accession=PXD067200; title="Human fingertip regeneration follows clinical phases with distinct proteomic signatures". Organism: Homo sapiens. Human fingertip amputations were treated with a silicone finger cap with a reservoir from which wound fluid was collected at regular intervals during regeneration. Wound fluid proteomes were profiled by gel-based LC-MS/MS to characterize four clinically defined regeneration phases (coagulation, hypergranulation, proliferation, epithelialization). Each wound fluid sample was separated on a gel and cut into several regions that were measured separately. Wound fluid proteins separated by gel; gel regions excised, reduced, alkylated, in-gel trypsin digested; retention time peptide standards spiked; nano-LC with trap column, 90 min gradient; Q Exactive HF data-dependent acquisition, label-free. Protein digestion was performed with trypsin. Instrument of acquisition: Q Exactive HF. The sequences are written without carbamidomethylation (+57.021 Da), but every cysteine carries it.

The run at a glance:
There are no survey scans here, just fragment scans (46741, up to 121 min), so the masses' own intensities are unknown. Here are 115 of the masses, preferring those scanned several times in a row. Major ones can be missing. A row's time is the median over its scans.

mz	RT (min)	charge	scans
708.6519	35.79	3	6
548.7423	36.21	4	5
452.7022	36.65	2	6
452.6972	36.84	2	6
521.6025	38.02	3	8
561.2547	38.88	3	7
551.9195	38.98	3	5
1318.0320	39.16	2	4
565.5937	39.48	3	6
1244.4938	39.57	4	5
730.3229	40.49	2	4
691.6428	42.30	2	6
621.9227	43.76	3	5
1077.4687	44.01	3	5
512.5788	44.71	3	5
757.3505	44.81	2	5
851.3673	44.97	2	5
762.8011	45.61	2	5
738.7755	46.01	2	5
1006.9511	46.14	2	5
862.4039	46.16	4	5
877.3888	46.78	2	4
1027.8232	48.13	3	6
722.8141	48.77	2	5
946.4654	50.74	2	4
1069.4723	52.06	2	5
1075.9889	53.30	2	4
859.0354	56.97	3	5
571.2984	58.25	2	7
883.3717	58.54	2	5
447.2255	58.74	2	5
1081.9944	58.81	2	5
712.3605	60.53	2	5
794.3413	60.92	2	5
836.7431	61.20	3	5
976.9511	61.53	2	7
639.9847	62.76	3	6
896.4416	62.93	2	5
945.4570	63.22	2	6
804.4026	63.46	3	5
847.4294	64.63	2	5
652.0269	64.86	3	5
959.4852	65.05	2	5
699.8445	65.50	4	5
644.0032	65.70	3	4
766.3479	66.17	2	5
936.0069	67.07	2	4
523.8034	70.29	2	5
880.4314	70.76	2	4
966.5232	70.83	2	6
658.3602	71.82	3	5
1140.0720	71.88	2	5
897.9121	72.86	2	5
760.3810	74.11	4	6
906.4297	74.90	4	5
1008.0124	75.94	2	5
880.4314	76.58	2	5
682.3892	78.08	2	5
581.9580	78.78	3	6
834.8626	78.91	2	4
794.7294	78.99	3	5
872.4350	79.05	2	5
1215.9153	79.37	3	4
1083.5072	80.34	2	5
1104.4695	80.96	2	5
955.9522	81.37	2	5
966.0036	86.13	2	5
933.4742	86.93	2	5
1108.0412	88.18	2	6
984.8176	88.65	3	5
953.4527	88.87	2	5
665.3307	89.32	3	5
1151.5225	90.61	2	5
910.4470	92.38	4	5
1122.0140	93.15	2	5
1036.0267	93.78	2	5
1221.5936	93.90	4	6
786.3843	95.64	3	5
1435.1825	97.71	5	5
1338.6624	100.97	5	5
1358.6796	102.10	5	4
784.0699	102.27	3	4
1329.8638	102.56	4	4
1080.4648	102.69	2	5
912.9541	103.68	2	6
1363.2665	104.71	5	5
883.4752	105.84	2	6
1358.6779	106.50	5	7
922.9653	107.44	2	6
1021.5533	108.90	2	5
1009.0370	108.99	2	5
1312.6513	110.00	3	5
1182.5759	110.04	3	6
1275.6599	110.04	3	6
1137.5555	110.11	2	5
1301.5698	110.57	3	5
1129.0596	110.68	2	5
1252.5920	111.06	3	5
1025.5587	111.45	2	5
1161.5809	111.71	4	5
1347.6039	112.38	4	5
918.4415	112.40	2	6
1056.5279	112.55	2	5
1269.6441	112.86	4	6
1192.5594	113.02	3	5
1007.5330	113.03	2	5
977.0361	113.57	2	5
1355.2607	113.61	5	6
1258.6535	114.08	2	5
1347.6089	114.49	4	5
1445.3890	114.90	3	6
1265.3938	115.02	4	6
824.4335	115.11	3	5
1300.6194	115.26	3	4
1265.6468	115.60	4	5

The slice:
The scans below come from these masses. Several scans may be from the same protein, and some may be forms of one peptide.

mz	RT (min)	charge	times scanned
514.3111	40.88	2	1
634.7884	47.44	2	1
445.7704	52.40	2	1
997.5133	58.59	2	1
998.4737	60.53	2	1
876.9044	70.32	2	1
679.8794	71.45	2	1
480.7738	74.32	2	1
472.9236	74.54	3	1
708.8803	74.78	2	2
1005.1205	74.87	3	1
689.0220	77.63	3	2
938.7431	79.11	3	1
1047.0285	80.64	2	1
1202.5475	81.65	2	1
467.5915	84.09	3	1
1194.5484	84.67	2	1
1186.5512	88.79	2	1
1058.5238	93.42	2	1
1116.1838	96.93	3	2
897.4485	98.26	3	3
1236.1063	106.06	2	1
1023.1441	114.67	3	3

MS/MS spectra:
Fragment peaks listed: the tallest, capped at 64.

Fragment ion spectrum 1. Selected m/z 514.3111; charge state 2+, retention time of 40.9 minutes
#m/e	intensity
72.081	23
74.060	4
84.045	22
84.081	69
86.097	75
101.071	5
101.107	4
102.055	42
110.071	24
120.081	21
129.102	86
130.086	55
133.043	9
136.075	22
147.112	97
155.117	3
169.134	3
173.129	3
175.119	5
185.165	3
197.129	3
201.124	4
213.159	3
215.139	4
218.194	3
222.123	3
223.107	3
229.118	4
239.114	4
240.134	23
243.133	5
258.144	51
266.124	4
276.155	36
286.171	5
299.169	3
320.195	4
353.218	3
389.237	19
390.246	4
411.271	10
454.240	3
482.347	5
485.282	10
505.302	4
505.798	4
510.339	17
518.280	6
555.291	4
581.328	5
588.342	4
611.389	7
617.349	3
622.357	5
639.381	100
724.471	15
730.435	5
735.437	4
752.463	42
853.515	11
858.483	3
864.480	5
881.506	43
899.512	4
Shortlist:
1) [Delta:H(2)C(2)]-KKQDLLEK	0.65
Annotation:
* 84.045 = Imm-E-H2O
* 84.081 = Imm-K-NH3
* 86.097 = Imm-L/I
* 101.071 = Imm-Q
* 101.107 = Imm-K
* 102.055 = Imm-E
* 129.102 = y(1)-H2O
* 130.086 = y(1)-NH3
* 147.112 = y(1)
* 155.117 = b(1)
* 201.124 = DL-CO internal
* 215.139 = LE-CO internal
* 229.118 = DL internal
* 243.133 = LE internal
* 258.144 = y(2)-H2O
* 276.155 = y(2)
* 320.195 = b(5)++
* 389.237 = y(3)
* 411.271 = b(3)
* 505.302 = precursor-H2O++
* 505.798 = precursor-NH3++
* 611.389 = a(5)
* 617.349 = y(5)
* 622.357 = b(5)-NH3
* 639.381 = b(5)
* 724.471 = a(6)
* 735.437 = b(6)-NH3
* 752.463 = b(6)
* 853.515 = a(7)
* 864.480 = b(7)-NH3
* 881.506 = b(7)

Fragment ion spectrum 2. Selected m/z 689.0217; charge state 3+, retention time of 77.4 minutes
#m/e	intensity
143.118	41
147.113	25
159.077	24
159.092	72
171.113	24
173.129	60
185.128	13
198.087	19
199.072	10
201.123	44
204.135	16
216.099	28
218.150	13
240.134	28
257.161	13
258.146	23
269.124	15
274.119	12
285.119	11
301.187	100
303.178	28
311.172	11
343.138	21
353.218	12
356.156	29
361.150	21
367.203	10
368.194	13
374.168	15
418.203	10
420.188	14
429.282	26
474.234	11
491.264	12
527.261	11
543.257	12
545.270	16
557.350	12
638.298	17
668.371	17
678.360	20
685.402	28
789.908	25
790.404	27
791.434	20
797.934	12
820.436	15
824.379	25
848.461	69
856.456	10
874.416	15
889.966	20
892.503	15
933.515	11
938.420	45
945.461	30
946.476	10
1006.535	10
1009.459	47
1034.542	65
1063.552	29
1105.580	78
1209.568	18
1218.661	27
Shortlist:
1) ASQSISSWLAWYQQKPGK	0.99
Annotation:
* 147.113 = y(1)
* 159.077 = b(2)
* 159.092 = Imm-W
* 185.128 = LA internal
* 198.087 = SQ-H2O internal
* 204.135 = y(2)
* 216.099 = SQ internal
* 257.161 = QK internal
* 269.124 = b(3)-H2O
* 274.119 = SW internal
* 301.187 = y(3)
* 343.138 = SSW-H2O internal
* 356.156 = b(4)-H2O
* 361.150 = SSW internal
* 374.168 = b(4)
* 420.188 = YQQ internal
* 429.282 = y(4)
* 474.234 = ISSW internal
* 668.371 = y(6)-NH3
* 685.402 = y(6)
* 789.908 = y(13)++
* 790.404 = y(13)++ M+1
* 848.461 = y(7)
* 889.966 = y(15)++
* 1034.542 = y(8)
* 1105.580 = y(9)
* 1218.661 = y(10)
Likely co-fragmented peptide: LSIGNTLFIDQR/2 at m/z 688.88, with b(2) 201.123, y(2) 303.178, y(3) 418.203, y(5) 678.360, y(8) 1006.535, y(9) 1063.552

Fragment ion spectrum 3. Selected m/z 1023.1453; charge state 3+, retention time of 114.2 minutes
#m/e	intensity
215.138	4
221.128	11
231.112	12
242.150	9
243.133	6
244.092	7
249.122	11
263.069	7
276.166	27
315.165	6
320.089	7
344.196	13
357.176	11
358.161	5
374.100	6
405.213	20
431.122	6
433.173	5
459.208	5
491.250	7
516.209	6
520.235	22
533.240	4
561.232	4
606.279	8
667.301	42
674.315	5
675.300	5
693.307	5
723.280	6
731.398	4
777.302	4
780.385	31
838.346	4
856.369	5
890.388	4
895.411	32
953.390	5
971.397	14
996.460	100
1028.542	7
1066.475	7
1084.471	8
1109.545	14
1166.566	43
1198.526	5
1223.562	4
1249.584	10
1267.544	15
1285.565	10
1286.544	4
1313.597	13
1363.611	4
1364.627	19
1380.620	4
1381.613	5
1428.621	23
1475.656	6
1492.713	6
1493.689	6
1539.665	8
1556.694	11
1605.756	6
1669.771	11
Shortlist:
1) FTLEDSYDLNSILQDM[Oxidation]GITDIFDETR	0.99
Annotation:
* 215.138 = TL internal
* 221.128 = a(2)
* 231.112 = b(2)-H2O
* 242.150 = LQ internal
* 243.133 = LE internal
* 244.092 = QD internal
* 249.122 = b(2)
* 263.069 = DM[Oxidation] internal
* 276.166 = y(2)
* 315.165 = LNS internal
* 320.089 = DM[Oxidation]G internal
* 344.196 = b(3)-H2O
* 357.176 = LQD internal
* 358.161 = LED internal
* 405.213 = y(3)
* 433.173 = DM[Oxidation]GI internal
* 459.208 = TLED internal
* 491.250 = b(4)
* 520.235 = y(4)
* 606.279 = b(5)
* 667.301 = y(5)
* 675.300 = b(6)-H2O
* 693.307 = b(6)
* 780.385 = y(6)
* 856.369 = b(7)
* 895.411 = y(7)
* 953.390 = b(8)-H2O
* 971.397 = b(8)
* 996.460 = y(8)
* 1066.475 = b(9)-H2O
* 1084.471 = b(9)
* 1109.545 = y(9)
* 1166.566 = y(10)
* 1198.526 = b(10)
* 1267.544 = b(11)-H2O
* 1285.565 = b(11)
* 1313.597 = y(11)
* 1364.627 = y(12)-CH4SO
* 1380.620 = b(12)-H2O
* 1381.613 = b(12)-NH3
* 1428.621 = y(12)
* 1539.665 = y(13)-NH3
* 1556.694 = y(13)
* 1669.771 = y(14)

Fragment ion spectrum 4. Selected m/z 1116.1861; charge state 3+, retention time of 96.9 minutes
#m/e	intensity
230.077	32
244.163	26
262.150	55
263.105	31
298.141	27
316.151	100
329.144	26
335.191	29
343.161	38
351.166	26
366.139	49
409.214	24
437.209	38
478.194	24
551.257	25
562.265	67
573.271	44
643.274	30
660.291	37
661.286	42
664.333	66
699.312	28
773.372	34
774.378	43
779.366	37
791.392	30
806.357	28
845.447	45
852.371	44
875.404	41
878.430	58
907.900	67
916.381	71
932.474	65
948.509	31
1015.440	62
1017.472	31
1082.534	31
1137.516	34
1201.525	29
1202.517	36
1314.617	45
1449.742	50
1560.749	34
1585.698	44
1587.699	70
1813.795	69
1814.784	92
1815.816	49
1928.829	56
Shortlist:
1) SLDFNTLVDNISVDPETGDLWVGCHPNGM[Oxidation]K	0.90
Annotation:
* 298.141 = b(3)-H2O
* 316.151 = b(3)
* 329.144 = VDN internal
* 343.161 = DNI internal
* 351.166 = y(3)
* 478.194 = DFNT internal
* 562.265 = y(5)
* 660.291 = b(6)-H2O
* 661.286 = b(6)-NH3
* 699.312 = y(6)
* 773.372 = b(7)-H2O
* 774.378 = b(7)-NH3
* 791.392 = b(7)
* 916.381 = y(8)
* 1015.440 = y(9)
* 1201.525 = y(10)
* 1314.617 = y(11)
* 1587.699 = y(14)
* 1813.795 = y(16)
* 1814.784 = y(16) M+1
* 1928.829 = y(17)

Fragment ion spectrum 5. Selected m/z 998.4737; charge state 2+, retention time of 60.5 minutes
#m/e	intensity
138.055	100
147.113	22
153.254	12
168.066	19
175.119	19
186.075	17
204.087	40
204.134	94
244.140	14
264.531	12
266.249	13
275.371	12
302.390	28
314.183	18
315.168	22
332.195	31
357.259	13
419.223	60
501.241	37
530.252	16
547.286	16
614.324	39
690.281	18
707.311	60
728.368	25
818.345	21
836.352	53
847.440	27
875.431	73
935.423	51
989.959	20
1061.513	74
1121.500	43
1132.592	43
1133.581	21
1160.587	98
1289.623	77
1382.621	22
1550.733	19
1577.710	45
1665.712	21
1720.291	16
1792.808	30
Shortlist:
1) SRQEINFWVECQSQGK	0.99
Annotation:
* 147.113 = y(1)
* 204.134 = y(2)
* 244.140 = b(2)
* 314.183 = y(3)-H2O
* 315.168 = y(3)-NH3
* 332.195 = y(3)
* 419.223 = y(4)
* 501.241 = b(4)
* 530.252 = y(5)-NH3
* 547.286 = y(5)
* 614.324 = b(5)
* 690.281 = y(6)-NH3
* 707.311 = y(6)
* 728.368 = b(6)
* 818.345 = y(7)-H2O
* 836.352 = y(7)
* 847.440 = a(7)
* 875.431 = b(7)
* 935.423 = y(8)
* 989.959 = precursor-NH3++
* 1061.513 = b(8)
* 1121.500 = y(9)
* 1132.592 = a(9)
* 1160.587 = b(9)
* 1289.623 = b(10)
* 1382.621 = y(11)
* 1577.710 = b(12)
* 1792.808 = b(14)

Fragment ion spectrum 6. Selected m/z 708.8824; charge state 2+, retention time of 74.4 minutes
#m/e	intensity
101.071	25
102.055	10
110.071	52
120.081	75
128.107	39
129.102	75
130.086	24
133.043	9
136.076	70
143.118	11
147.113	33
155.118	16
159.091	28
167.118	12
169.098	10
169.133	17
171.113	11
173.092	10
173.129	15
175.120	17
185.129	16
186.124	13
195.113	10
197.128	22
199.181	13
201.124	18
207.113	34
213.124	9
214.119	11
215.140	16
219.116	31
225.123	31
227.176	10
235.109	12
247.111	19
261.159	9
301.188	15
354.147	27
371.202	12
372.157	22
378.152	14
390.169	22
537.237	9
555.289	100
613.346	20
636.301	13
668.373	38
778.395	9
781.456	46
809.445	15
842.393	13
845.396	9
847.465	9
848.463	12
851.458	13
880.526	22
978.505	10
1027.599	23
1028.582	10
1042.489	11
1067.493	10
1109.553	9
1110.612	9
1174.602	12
Shortlist:
1) [Acetyl]-LSM[Oxidation]FVLLPSHSK	0.85
Annotation:
* 110.071 = Imm-H
* 120.081 = Imm-F
* 128.107 = a(1)
* 129.102 = y(1)-H2O
* 130.086 = y(1)-NH3
* 147.113 = y(1)
* 199.181 = LL-CO internal
* 215.140 = a(2)
* 225.123 = b(2)-H2O
* 227.176 = LL internal
* 371.202 = y(3)
* 372.157 = b(3)-H2O
* 390.169 = b(3)
* 537.237 = b(4)
* 555.289 = y(5)
* 636.301 = b(5)
* 668.373 = y(6)
* 781.456 = y(7)
* 880.526 = y(8)
* 1027.599 = y(9)

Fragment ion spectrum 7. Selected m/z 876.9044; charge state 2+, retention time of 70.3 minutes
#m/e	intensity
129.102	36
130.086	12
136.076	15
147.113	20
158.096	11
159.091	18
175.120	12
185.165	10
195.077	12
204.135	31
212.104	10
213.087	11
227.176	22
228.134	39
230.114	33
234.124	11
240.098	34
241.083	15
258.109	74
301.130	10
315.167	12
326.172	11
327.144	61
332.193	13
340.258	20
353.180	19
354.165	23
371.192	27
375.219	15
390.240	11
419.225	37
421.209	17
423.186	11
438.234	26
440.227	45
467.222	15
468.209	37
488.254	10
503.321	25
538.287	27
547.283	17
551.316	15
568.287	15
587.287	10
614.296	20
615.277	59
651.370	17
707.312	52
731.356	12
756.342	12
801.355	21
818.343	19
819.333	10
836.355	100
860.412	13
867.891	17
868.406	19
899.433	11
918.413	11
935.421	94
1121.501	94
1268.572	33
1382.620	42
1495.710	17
Against scan 5, this peptide measures about 243.14 Da lighter. The peaks in common include scan 5's y(3), y(4), y(5), y(6), y(7), y(8), y(9) and y(11). Moved by the same mass: scan 5's b(4) to 258.109 (b(2) here), b(5) to 371.192 (b(3) here).
Shortlist:
1) QEINFWVECQSQGK	0.99
Annotation:
* 129.102 = y(1)-H2O
* 130.086 = y(1)-NH3
* 147.113 = y(1)
* 159.091 = Imm-W
* 204.135 = y(2)
* 228.134 = IN internal
* 230.114 = a(2)
* 240.098 = b(2)-H2O
* 241.083 = b(2)-NH3
* 258.109 = b(2)
* 315.167 = y(3)-NH3
* 332.193 = y(3)
* 353.180 = b(3)-H2O
* 354.165 = b(3)-NH3
* 371.192 = b(3)
* 419.225 = y(4)
* 467.222 = b(4)-H2O
* 547.283 = y(5)
* 614.296 = b(5)-H2O
* 615.277 = b(5)-NH3
* 707.312 = y(6)
* 801.355 = b(6)-NH3
* 818.343 = y(7)-H2O
* 819.333 = y(7)-NH3
* 836.355 = y(7)
* 867.891 = precursor-H2O++
* 899.433 = b(7)-H2O
* 935.421 = y(8)
* 1121.501 = y(9)
* 1268.572 = y(10)
* 1382.620 = y(11)
* 1495.710 = y(12)

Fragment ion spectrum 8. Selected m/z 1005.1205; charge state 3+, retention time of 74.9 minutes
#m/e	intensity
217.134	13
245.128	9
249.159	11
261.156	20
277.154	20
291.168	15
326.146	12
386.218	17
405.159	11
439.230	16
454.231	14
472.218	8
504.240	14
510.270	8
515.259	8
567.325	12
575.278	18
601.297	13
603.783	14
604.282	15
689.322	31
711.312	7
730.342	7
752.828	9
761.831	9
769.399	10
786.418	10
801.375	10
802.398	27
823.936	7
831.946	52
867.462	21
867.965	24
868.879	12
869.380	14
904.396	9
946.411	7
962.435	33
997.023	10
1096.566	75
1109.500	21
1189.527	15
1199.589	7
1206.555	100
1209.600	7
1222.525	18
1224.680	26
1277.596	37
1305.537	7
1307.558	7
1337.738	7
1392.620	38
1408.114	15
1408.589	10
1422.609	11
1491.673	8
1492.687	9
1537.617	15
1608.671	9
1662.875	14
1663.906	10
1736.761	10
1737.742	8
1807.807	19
Shortlist:
1) AKWETYFDHENTVDAPFCLNANENK	0.99
Annotation:
* 217.134 = PF-CO internal
* 245.128 = PF internal
* 261.156 = y(2)
* 386.218 = b(3)
* 405.159 = PFC internal
* 504.240 = y(4)
* 515.259 = b(4)
* 575.278 = y(5)
* 603.783 = y(10)++
* 604.282 = y(10)++ M+1
* 689.322 = y(6)
* 711.312 = b(11)++
* 752.828 = b(12)-H2O++
* 761.831 = b(12)++
* 802.398 = y(7)
* 868.879 = b(14)++
* 869.380 = b(14)++ M+1
* 904.396 = b(15)++
* 962.435 = y(8)
* 1109.500 = y(9)
* 1189.527 = y(10)-NH3
* 1206.555 = y(10)
* 1277.596 = y(11)
* 1307.558 = b(10)
* 1392.620 = y(12)
* 1491.673 = y(13)
* 1492.687 = y(13) M+1
* 1736.761 = b(14)
* 1807.807 = b(15)

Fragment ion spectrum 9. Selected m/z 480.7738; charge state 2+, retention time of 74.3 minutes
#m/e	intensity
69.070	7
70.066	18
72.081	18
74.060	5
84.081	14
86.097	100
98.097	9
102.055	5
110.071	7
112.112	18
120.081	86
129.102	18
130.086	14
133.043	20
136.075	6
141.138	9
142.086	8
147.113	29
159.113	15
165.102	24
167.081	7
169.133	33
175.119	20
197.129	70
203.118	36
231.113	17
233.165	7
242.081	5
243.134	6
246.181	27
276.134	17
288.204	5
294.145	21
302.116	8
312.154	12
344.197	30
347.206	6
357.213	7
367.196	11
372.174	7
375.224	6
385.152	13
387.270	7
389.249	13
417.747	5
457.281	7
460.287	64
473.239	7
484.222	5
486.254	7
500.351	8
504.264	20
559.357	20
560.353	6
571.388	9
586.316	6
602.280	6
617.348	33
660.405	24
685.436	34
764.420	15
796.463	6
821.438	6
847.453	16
Shortlist:
1) [Delta:H(2)C(2)]-IGFIEEVK	0.85
Annotation:
* 72.081 = Imm-V
* 84.081 = Imm-K-NH3
* 86.097 = Imm-L/I
* 102.055 = Imm-E
* 112.112 = a(1)
* 120.081 = Imm-F
* 129.102 = y(1)-H2O
* 130.086 = y(1)-NH3
* 147.113 = y(1)
* 169.133 = a(2)
* 197.129 = b(2)
* 243.134 = IE internal
* 246.181 = y(2)
* 344.197 = b(3)
* 357.213 = y(3)-H2O
* 372.174 = IEE internal
* 375.224 = y(3)
* 457.281 = b(4)
* 486.254 = y(4)-H2O
* 504.264 = y(4)
* 617.348 = y(5)
* 764.420 = y(6)
* 821.438 = y(7)

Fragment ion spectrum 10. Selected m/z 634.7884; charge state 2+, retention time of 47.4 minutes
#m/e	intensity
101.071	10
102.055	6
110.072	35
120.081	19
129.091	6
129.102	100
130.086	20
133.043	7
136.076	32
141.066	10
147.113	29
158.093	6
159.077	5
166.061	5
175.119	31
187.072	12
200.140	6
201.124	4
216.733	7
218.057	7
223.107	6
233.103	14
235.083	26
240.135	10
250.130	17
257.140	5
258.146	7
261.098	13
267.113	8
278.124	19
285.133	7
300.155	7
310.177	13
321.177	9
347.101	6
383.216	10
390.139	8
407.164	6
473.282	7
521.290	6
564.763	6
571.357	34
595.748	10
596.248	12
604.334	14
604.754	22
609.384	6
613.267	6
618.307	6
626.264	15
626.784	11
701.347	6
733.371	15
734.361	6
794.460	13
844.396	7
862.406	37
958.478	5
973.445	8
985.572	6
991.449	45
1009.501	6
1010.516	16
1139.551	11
Shortlist:
1) [Delta:H(2)C(2)]-NHEEEMNALR	0.85
Annotation:
* 102.055 = Imm-E
* 110.072 = Imm-H
* 141.066 = b(1)
* 158.093 = y(1)-NH3
* 175.119 = y(1)
* 250.130 = a(2)
* 261.098 = b(2)-NH3
* 278.124 = b(2)
* 390.139 = b(3)-NH3
* 407.164 = b(3)
* 473.282 = y(4)
* 564.763 = y(9)++
* 604.334 = y(5)
* 626.264 = precursor-NH3++
* 733.371 = y(6)
* 844.396 = y(7)-H2O
* 862.406 = y(7)
* 973.445 = y(8)-H2O
* 991.449 = y(8)

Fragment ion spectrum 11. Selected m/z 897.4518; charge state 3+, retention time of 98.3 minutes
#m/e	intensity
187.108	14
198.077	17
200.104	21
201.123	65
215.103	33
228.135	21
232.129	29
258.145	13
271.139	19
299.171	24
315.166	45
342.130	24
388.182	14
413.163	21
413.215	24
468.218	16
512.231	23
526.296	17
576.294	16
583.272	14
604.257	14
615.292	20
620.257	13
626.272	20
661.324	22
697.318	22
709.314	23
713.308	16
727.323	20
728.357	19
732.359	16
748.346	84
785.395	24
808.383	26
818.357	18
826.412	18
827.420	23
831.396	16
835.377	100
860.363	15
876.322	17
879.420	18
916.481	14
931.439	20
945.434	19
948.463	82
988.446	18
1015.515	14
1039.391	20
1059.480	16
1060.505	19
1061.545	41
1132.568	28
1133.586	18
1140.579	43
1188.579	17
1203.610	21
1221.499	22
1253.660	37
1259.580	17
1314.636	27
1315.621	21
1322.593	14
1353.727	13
Shortlist:
1) SINPDEAVAYGAAVQAAILMGDKSEK[Acetyl]	0.30
2) SINPDEAVAYGAAVQAAILMGDK[Acetyl]SEK	0.05
Annotation for the leading candidate:
* 200.104 = GAA internal
* 201.123 = b(2)
* 258.145 = y(4)-H2O++
* 271.139 = QAA internal
* 299.171 = AVQ internal
* 315.166 = b(3)
* 342.130 = PDE internal
* 388.182 = GDKS internal
* 413.163 = PDEA internal
* 512.231 = PDEAV internal
* 583.272 = PDEAVA internal
* 709.314 = b(7)-H2O
* 727.323 = b(7)
* 808.383 = b(8)-H2O
* 879.420 = b(9)-H2O
* 931.439 = y(8)-H2O
* 1060.505 = b(10)
* 1133.586 = y(10)
* 1188.579 = y(23)++
* 1259.580 = b(13)

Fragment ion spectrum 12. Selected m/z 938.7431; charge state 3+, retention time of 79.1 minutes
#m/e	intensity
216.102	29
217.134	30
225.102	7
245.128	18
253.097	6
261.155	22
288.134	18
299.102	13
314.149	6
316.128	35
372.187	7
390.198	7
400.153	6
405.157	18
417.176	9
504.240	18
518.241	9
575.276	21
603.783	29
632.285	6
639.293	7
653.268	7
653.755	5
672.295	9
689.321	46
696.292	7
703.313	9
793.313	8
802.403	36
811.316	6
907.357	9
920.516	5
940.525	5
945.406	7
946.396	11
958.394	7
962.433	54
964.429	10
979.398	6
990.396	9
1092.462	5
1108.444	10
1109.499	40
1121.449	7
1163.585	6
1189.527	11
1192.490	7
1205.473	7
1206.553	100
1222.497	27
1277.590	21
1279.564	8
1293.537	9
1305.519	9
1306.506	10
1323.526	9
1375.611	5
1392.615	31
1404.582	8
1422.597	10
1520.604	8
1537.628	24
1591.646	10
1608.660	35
Compared with scan 8, the neutral mass is about 199.13 Da lighter. Shared peaks include scan 8's y(6), y(7), y(8), y(9), y(10), y(10)++, y(11) and y(12). Moved by the same mass: scan 8's b(4) to 316.128 (b(2) here), b(10) to 1108.444 (b(8) here), b(14) to 1537.628 (b(12) here), b(15) to 1608.660 (b(13) here).
Shortlist:
1) WETYFDHENTVDAPFCLNANENK	0.99
Annotation:
* 217.134 = PF-CO internal
* 245.128 = PF internal
* 261.155 = y(2)
* 288.134 = a(2)
* 316.128 = b(2)
* 372.187 = y(3)-H2O
* 390.198 = y(3)
* 405.157 = PFC internal
* 417.176 = b(3)
* 504.240 = y(4)
* 518.241 = PFCL internal
* 575.276 = y(5)
* 603.783 = y(10)++
* 632.285 = PFCLN internal
* 639.293 = y(11)++
* 653.268 = b(10)-H2O++
* 653.755 = b(10)-NH3++
* 672.295 = y(6)-NH3
* 689.321 = y(6)
* 802.403 = y(7)
* 945.406 = y(8)-NH3
* 962.433 = y(8)
* 979.398 = b(7)
* 1092.462 = y(9)-NH3
* 1108.444 = b(8)
* 1109.499 = y(9)
* 1189.527 = y(10)-NH3
* 1206.553 = y(10)
* 1277.590 = y(11)
* 1305.519 = b(10)-H2O
* 1306.506 = b(10)-NH3
* 1323.526 = b(10)
* 1392.615 = y(12)
* 1404.582 = b(11)-H2O
* 1422.597 = b(11)
* 1520.604 = b(12)-NH3
* 1537.628 = b(12)
* 1591.646 = b(13)-NH3
* 1608.660 = b(13)

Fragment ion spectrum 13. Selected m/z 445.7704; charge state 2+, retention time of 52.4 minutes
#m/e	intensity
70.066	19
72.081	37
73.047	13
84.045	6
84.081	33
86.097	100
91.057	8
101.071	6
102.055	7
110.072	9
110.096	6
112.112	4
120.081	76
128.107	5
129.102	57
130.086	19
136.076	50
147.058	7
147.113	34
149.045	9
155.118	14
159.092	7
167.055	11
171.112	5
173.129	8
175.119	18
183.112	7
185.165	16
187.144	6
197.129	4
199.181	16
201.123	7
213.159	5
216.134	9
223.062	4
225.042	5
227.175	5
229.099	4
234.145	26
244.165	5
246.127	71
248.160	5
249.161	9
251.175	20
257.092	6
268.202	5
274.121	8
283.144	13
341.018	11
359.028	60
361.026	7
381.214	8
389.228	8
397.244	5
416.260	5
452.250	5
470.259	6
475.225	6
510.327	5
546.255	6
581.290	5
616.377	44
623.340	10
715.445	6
Shortlist:
1) [Delta:H(2)C(2)]-IKELFSK	0.85
Annotation:
* 84.045 = Imm-E-H2O
* 84.081 = Imm-K-NH3
* 86.097 = Imm-L/I
* 102.055 = Imm-E
* 112.112 = a(1)
* 120.081 = Imm-F
* 129.102 = y(1)-H2O
* 130.086 = y(1)-NH3
* 147.113 = y(1)
* 216.134 = y(2)-H2O
* 234.145 = y(2)
* 251.175 = b(2)-NH3
* 268.202 = b(2)
* 381.214 = y(3)
* 397.244 = b(3)
* 510.327 = b(4)
* 623.340 = y(5)

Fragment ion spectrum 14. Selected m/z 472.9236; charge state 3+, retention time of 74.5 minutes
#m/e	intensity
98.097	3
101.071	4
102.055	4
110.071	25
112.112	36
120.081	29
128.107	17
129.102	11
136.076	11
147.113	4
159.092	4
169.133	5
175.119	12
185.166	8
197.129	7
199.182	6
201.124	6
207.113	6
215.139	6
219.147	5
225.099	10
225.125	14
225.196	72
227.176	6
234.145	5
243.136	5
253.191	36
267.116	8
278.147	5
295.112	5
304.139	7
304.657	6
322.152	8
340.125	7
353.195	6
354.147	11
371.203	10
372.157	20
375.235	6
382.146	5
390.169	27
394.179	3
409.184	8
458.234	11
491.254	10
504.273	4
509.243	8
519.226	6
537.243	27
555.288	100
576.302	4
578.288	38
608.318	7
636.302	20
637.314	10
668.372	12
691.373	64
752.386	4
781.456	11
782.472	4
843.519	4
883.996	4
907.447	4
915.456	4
Same neutral mass as scan 6, at another charge and at about the same time. Shared peaks include scan 6's b(3), b(4), b(5), y(1), y(3), y(5), y(6) and y(7).
Shortlist:
1) [Acetyl]-LSM[Oxidation]FVLLPSHSK	0.90
Annotation:
* 110.071 = Imm-H
* 120.081 = Imm-F
* 128.107 = a(1)
* 129.102 = y(1)-H2O
* 147.113 = y(1)
* 199.182 = LL-CO internal
* 215.139 = a(2)
* 225.099 = SH internal
* 225.125 = b(2)-H2O
* 227.176 = LL internal
* 234.145 = y(2)
* 243.136 = b(2)
* 267.116 = M[Oxidation]F-CO internal
* 278.147 = y(5)++
* 295.112 = M[Oxidation]F internal
* 304.139 = PSH-H2O internal
* 322.152 = PSH internal
* 353.195 = y(3)-H2O
* 371.203 = y(3)
* 372.157 = b(3)-H2O
* 390.169 = b(3)
* 394.179 = M[Oxidation]FV internal
* 409.184 = PSHS internal
* 458.234 = y(4)
* 509.243 = a(4)
* 519.226 = b(4)-H2O
* 537.243 = b(4)
* 555.288 = y(5)
* 636.302 = b(5)
* 668.372 = y(6)
* 781.456 = y(7)

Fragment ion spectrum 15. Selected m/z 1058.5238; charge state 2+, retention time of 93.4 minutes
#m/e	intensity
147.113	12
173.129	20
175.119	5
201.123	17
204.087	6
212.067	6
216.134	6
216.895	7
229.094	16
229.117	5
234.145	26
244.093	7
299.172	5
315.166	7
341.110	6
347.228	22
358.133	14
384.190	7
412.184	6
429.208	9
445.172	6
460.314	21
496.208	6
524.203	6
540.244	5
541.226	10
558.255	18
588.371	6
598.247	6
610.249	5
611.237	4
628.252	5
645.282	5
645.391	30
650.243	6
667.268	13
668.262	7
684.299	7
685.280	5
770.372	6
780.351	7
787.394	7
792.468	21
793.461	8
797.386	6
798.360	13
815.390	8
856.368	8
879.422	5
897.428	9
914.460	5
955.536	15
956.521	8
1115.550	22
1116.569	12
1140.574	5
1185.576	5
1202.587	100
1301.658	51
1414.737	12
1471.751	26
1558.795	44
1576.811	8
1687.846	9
Shortlist:
1) SLNNESGLVSCYFGQLLSK	0.99
Annotation:
* 147.113 = y(1)
* 173.129 = a(2)
* 201.123 = b(2)
* 216.134 = y(2)-H2O
* 229.094 = NN internal
* 234.145 = y(2)
* 244.093 = NE internal
* 299.172 = GQL internal
* 315.166 = b(3)
* 347.228 = y(3)
* 358.133 = NNE internal
* 412.184 = b(4)-NH3
* 429.208 = b(4)
* 460.314 = y(4)
* 540.244 = b(5)-H2O
* 541.226 = b(5)-NH3
* 558.255 = b(5)
* 588.371 = y(5)
* 628.252 = b(6)-NH3
* 645.282 = b(6)
* 645.391 = y(6)
* 684.299 = b(7)-H2O
* 685.280 = b(7)-NH3
* 787.394 = a(8)
* 792.468 = y(7)
* 797.386 = b(8)-H2O
* 798.360 = b(8)-NH3
* 815.390 = b(8)
* 897.428 = b(9)-NH3
* 914.460 = b(9)
* 955.536 = y(8)
* 1115.550 = y(9)
* 1185.576 = y(10)-NH3
* 1202.587 = y(10)
* 1301.658 = y(11)
* 1414.737 = y(12)
* 1471.751 = y(13)
* 1558.795 = y(14)
* 1687.846 = y(15)

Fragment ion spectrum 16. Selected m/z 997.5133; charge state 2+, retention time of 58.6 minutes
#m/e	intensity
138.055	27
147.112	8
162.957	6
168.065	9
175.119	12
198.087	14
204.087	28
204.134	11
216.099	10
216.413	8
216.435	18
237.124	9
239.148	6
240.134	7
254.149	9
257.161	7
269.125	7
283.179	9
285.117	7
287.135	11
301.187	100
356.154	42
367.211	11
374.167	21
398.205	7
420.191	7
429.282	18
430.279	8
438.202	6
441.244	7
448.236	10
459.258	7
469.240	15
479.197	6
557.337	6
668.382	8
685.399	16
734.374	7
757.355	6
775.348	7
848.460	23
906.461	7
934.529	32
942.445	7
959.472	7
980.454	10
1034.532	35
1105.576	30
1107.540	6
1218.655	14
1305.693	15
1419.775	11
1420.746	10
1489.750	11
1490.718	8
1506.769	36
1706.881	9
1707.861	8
Against scan 2, the neutral mass is about 71.03 Da lighter. Shared peaks include that scan's y(2), y(3), y(4), y(6), y(7), y(8), y(9) and y(10).
Shortlist:
1) SQSISSWLAWYQQKPGK	0.98
Annotation:
* 147.112 = y(1)
* 198.087 = b(2)-H2O
* 204.134 = y(2)
* 216.099 = b(2)
* 285.117 = b(3)-H2O
* 301.187 = y(3)
* 398.205 = b(4)-H2O
* 429.282 = y(4)
* 557.337 = y(5)
* 668.382 = y(6)-NH3
* 685.399 = y(6)
* 848.460 = y(7)
* 1034.532 = y(8)
* 1105.576 = y(9)
* 1218.655 = y(10)

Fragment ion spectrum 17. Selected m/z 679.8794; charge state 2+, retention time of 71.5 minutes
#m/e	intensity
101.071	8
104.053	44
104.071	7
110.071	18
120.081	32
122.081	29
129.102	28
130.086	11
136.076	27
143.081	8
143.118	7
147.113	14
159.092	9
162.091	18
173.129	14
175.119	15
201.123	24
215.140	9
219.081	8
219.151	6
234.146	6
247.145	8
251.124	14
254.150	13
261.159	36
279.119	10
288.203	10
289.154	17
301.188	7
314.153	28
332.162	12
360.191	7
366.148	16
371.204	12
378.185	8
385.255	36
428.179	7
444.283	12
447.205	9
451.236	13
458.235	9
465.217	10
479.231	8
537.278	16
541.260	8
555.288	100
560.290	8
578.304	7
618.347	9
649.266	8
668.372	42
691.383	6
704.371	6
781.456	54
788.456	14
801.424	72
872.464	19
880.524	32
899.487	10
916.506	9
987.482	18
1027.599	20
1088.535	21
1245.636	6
Against scan 14, this peptide measures about 58.00 Da lighter. Recurring here: scan 14's y(1), y(2), y(3), y(4), y(5), y(6) and y(7). Moved by the same mass: scan 14's b(3) to 332.162, b(4) to 479.231, b(5) to 578.304.
Shortlist:
1) LSMFVLLPSHSK	0.99
Annotation:
* 104.053 = Imm-M
* 110.071 = Imm-H
* 120.081 = Imm-F
* 129.102 = y(1)-H2O
* 130.086 = y(1)-NH3
* 147.113 = y(1)
* 173.129 = a(2)
* 201.123 = b(2)
* 219.081 = SM internal
* 219.151 = FV-CO internal
* 234.146 = y(2)
* 247.145 = FV internal
* 314.153 = b(3)-H2O
* 332.162 = b(3)
* 366.148 = SMF internal
* 371.204 = y(3)
* 378.185 = MFV internal
* 451.236 = a(4)
* 458.235 = y(4)
* 465.217 = SMFV internal
* 479.231 = b(4)
* 537.278 = y(5)-H2O
* 555.288 = y(5)
* 560.290 = b(5)-H2O
* 578.304 = b(5)
* 668.372 = y(6)
* 691.383 = b(6)
* 781.456 = y(7)
* 880.524 = y(8)
* 1027.599 = y(9)

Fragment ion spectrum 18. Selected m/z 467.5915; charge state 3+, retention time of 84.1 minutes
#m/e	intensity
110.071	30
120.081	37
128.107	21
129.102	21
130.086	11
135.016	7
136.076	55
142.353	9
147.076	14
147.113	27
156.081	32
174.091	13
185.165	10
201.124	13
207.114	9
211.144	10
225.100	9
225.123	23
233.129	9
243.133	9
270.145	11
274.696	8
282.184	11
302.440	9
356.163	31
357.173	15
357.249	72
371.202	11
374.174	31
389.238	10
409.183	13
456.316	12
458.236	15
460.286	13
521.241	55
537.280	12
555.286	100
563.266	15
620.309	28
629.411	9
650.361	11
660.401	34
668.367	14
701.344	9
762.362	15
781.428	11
Against scan 14, the neutral mass is about 16.00 Da lighter. Shared peaks include that scan's b(2), y(1), y(3), y(4), y(5) and y(6). Moved by the same mass: that scan's b(3) to 374.174, b(4) to 521.241, b(5) to 620.309.
Shortlist:
1) [Acetyl]-LSMFVLLPSHSK	0.90
Annotation:
* 110.071 = Imm-H
* 120.081 = Imm-F
* 128.107 = a(1)
* 129.102 = y(1)-H2O
* 130.086 = y(1)-NH3
* 147.113 = y(1)
* 211.144 = LP internal
* 225.100 = SH internal
* 225.123 = b(2)-H2O
* 243.133 = b(2)
* 356.163 = b(3)-H2O
* 371.202 = y(3)
* 374.174 = b(3)
* 409.183 = PSHS internal
* 458.236 = y(4)
* 521.241 = b(4)
* 537.280 = y(5)-H2O
* 555.286 = y(5)
* 620.309 = b(5)
* 650.361 = y(6)-H2O
* 668.367 = y(6)

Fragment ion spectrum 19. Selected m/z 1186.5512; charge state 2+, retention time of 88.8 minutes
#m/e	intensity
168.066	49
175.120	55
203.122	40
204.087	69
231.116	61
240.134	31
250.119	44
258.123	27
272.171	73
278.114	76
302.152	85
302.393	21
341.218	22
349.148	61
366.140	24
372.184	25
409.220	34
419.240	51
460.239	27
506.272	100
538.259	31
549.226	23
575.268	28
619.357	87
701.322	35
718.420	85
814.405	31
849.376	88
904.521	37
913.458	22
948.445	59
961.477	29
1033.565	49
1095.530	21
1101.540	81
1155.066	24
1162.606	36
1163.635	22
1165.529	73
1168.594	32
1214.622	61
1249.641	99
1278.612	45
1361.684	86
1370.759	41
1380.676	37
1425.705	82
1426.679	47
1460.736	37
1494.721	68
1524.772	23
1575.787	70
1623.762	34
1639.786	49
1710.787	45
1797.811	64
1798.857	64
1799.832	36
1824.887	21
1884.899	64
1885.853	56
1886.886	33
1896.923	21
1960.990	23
Shortlist:
1) MVAWSSSENMSEESVVLSFPR	0.99
Annotation:
* 175.120 = y(1)
* 203.122 = a(2)
* 231.116 = b(2)
* 272.171 = y(2)
* 302.152 = b(3)
* 419.240 = y(3)
* 506.272 = y(4)
* 575.268 = b(5)
* 619.357 = y(5)
* 718.420 = y(6)
* 904.521 = y(8)
* 1033.565 = y(9)
* 1162.606 = y(10)
* 1249.641 = y(11)
* 1380.676 = y(12)
* 1494.721 = y(13)
* 1623.762 = y(14)
* 1710.787 = y(15)
* 1797.811 = y(16)

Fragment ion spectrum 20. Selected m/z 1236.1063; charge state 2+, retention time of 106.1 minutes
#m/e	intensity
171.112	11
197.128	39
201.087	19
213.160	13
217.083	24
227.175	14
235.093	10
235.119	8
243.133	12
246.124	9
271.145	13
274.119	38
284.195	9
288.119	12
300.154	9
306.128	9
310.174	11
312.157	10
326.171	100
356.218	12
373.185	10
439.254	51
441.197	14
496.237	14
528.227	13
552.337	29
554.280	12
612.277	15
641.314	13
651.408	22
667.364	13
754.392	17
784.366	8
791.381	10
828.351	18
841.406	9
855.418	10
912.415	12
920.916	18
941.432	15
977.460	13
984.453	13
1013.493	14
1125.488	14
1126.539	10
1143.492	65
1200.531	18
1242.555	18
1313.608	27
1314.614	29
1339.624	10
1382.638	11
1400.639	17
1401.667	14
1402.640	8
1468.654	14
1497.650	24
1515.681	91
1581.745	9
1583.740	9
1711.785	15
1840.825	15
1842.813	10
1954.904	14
Shortlist:
1) SWVPHTFESELSDPVELLVAES	0.99
Annotation:
* 217.083 = y(2)-H2O
* 235.093 = y(2)
* 246.124 = a(2)
* 274.119 = b(2)
* 284.195 = LVA internal
* 288.119 = y(3)-H2O
* 300.154 = VAE internal
* 306.128 = y(3)
* 312.157 = DPV internal
* 326.171 = PVE internal
* 356.218 = ELL internal
* 373.185 = b(3)
* 439.254 = PVEL internal
* 441.197 = DPVE internal
* 552.337 = PVELL internal
* 612.277 = PHTFE internal
* 651.408 = PVELLV internal
* 855.418 = b(7)
* 920.916 = b(16)++
* 977.460 = b(17)++
* 984.453 = b(8)
* 1200.531 = b(10)
* 1313.608 = b(11)
* 1314.614 = b(11) M+1
* 1382.638 = b(12)-H2O
* 1400.639 = b(12)
* 1497.650 = b(13)-H2O
* 1515.681 = b(13)
* 1711.785 = b(15)
* 1840.825 = b(16)

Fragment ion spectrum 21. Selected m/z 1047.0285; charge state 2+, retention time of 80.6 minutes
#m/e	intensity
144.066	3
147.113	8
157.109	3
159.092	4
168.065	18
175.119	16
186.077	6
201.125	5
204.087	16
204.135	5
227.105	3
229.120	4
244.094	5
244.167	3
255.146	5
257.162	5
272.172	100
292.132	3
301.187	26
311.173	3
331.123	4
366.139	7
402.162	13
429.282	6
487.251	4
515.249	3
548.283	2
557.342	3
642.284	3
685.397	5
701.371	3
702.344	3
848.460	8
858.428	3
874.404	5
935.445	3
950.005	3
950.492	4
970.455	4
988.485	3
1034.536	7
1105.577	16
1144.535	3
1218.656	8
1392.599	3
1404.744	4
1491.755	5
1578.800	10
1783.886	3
Compared with scan 2, the neutral mass is about 28.00 Da heavier. The peaks in common include that scan's y(2), y(3), y(4), y(6), y(7), y(8), y(9) and y(10). Moved by the same mass: that scan's b(4) to 402.162.
Shortlist:
1) [Formyl]-ASQSISSWLAWYQQKPGK	0.60
2) AS[Formyl]QSISSWLAWYQQKPGK	0.15
3) ASQS[Formyl]ISSWLAWYQQKPGK	0.10
Annotation for the leading candidate:
* 147.113 = y(1)
* 159.092 = Imm-W
* 204.135 = y(2)
* 301.187 = y(3)
* 402.162 = b(4)
* 429.282 = y(4)
* 487.251 = a(5)
* 515.249 = b(5)
* 548.283 = YQQK internal
* 557.342 = y(5)
* 685.397 = y(6)
* 848.460 = y(7)
* 970.455 = b(9)-H2O
* 988.485 = b(9)
* 1034.536 = y(8)
* 1105.577 = y(9)
* 1218.656 = y(10)
* 1404.744 = y(11)
* 1491.755 = y(12)
* 1578.800 = y(13)

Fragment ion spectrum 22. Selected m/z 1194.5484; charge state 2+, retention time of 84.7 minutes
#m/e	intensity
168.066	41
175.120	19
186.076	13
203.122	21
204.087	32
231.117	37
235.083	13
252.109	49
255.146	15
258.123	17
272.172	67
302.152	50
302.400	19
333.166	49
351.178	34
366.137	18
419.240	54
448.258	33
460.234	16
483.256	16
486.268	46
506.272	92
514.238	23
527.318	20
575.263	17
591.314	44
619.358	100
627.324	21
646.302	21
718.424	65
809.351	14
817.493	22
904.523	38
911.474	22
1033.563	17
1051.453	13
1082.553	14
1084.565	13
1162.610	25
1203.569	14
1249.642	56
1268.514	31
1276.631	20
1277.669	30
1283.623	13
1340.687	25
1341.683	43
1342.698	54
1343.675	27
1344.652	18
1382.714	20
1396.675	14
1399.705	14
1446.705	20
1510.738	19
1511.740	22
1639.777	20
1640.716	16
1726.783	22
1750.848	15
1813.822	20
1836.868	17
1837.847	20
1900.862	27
Compared with scan 19, the neutral mass is about 15.99 Da heavier. Recurring here: that scan's y(3), y(4), y(5), y(6), y(8), y(9), y(10) and y(11). Moved by the same mass: that scan's y(12) to 1396.675, y(13) to 1510.738, y(14) to 1639.777, y(15) to 1726.783, y(16) to 1813.822.
Shortlist:
1) MVAWSSSENM[Oxidation]SEESVVLSFPR	0.99
Annotation:
* 175.120 = y(1)
* 203.122 = a(2)
* 231.117 = b(2)
* 255.146 = y(2)-NH3
* 258.123 = AW internal
* 272.172 = y(2)
* 302.152 = b(3)
* 419.240 = y(3)
* 506.272 = y(4)
* 575.263 = b(5)
* 619.358 = y(5)
* 718.424 = y(6)
* 817.493 = y(7)
* 904.523 = y(8)
* 1033.563 = y(9)
* 1162.610 = y(10)
* 1249.642 = y(11)
* 1396.675 = y(12)
* 1510.738 = y(13)
* 1511.740 = y(13) M+1
* 1639.777 = y(14)
* 1726.783 = y(15)
* 1813.822 = y(16)
* 1836.868 = y(17)-CH4SO
* 1900.862 = y(17)

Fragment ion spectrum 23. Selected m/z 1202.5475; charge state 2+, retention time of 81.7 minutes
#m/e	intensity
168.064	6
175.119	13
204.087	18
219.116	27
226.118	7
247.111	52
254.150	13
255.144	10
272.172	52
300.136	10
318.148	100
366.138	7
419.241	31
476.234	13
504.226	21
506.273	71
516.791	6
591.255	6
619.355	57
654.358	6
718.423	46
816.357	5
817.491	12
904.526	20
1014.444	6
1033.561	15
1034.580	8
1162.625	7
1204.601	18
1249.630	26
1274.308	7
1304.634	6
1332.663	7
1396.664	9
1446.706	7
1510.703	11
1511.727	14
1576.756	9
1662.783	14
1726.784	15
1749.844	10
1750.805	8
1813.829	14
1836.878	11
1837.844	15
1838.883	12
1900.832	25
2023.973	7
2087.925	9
Compared with scan 22, the neutral mass is about 16.00 Da heavier. Shared peaks include that scan's y(8), y(9), y(10), y(11), y(12), y(15), y(16) and y(17). Shifted by that mass: scan 22's b(2) to 247.111, b(3) to 318.148, b(5) to 591.255.
Shortlist:
1) M[Oxidation]VAWSSSENM[Oxidation]SEESVVLSFPR	0.99
Annotation:
* 175.119 = y(1)
* 219.116 = a(2)
* 247.111 = b(2)
* 254.150 = b(3)-CH4SO
* 255.144 = y(2)-NH3
* 272.172 = y(2)
* 300.136 = b(3)-H2O
* 318.148 = b(3)
* 419.241 = y(3)
* 476.234 = a(4)
* 504.226 = b(4)
* 506.273 = y(4)
* 591.255 = b(5)
* 619.355 = y(5)
* 718.423 = y(6)
* 817.491 = y(7)
* 904.526 = y(8)
* 1033.561 = y(9)
* 1162.625 = y(10)
* 1249.630 = y(11)
* 1396.664 = y(12)
* 1510.703 = y(13)
* 1662.783 = y(15)-CH4SO
* 1726.784 = y(15)
* 1813.829 = y(16)
* 1900.832 = y(17)

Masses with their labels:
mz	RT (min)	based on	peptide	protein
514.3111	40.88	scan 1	[Delta:H(2)C(2)]-KKQDLLEK (uncertain)	FSIP2, if the peptide is right
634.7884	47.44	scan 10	[Delta:H(2)C(2)]-NHEEEMNALR	KRT14 (or a close relative)
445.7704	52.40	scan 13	[Delta:H(2)C(2)]-IKELFSK	SERPINB12
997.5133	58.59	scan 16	SQSISSWLAWYQQKPGK	IGKV1-5
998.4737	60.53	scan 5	SRQEINFWVECQSQGK	SERPINB12
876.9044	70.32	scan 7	QEINFWVECQSQGK	SERPINB12
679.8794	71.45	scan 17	LSMFVLLPSHSK	SERPINB12
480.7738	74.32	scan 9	[Delta:H(2)C(2)]-IGFIEEVK	SERPINB12
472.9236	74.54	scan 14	[Acetyl]-LSM[Oxidation]FVLLPSHSK	SERPINB12
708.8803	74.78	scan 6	[Acetyl]-LSM[Oxidation]FVLLPSHSK	SERPINB12
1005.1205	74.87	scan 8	AKWETYFDHENTVDAPFCLNANENK	SERPINB12
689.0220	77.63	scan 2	ASQSISSWLAWYQQKPGK	IGKV1-5
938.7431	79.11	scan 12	WETYFDHENTVDAPFCLNANENK	SERPINB12
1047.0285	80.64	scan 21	[Formyl]-ASQSISSWLAWYQQKPGK (site uncertain)	IGKV1-5
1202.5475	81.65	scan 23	M[Oxidation]VAWSSSENM[Oxidation]SEESVVLSFPR	SERPINB12
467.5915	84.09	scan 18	[Acetyl]-LSMFVLLPSHSK	SERPINB12
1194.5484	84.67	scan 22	MVAWSSSENM[Oxidation]SEESVVLSFPR	SERPINB12
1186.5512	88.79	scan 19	MVAWSSSENMSEESVVLSFPR	SERPINB12
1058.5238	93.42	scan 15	SLNNESGLVSCYFGQLLSK	SERPINB12
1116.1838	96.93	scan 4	SLDFNTLVDNISVDPETGDLWVGCHPNGM[Oxidation]K	PON1
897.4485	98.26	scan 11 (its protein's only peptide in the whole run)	SINPDEAVAYGAAVQAAILMGDKSEK[Acetyl] (only a guess)	HSPA1L, if the peptide is right (rests on one peptide)
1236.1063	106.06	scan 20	SWVPHTFESELSDPVELLVAES	A1BG
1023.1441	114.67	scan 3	FTLEDSYDLNSILQDM[Oxidation]GITDIFDETR	SERPINB12

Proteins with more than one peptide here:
- Scans 2, 16 and 21: 2 peptides of Immunoglobulin kappa variable 1-5 (IGKV1-5, P01602). These scans cover residues 47-64 of its 117 residues.
- Scans 3, 5, 6, 7, 8, 9, 12, 13, 14, 15, 17, 18, 19, 22 and 23: 10 peptides of Serpin B12 (SERPINB12, Q96P63). These scans cover residues 84-102, 154-176, 195-219, 232-239, 252-263 and 281-327 of its 405 residues.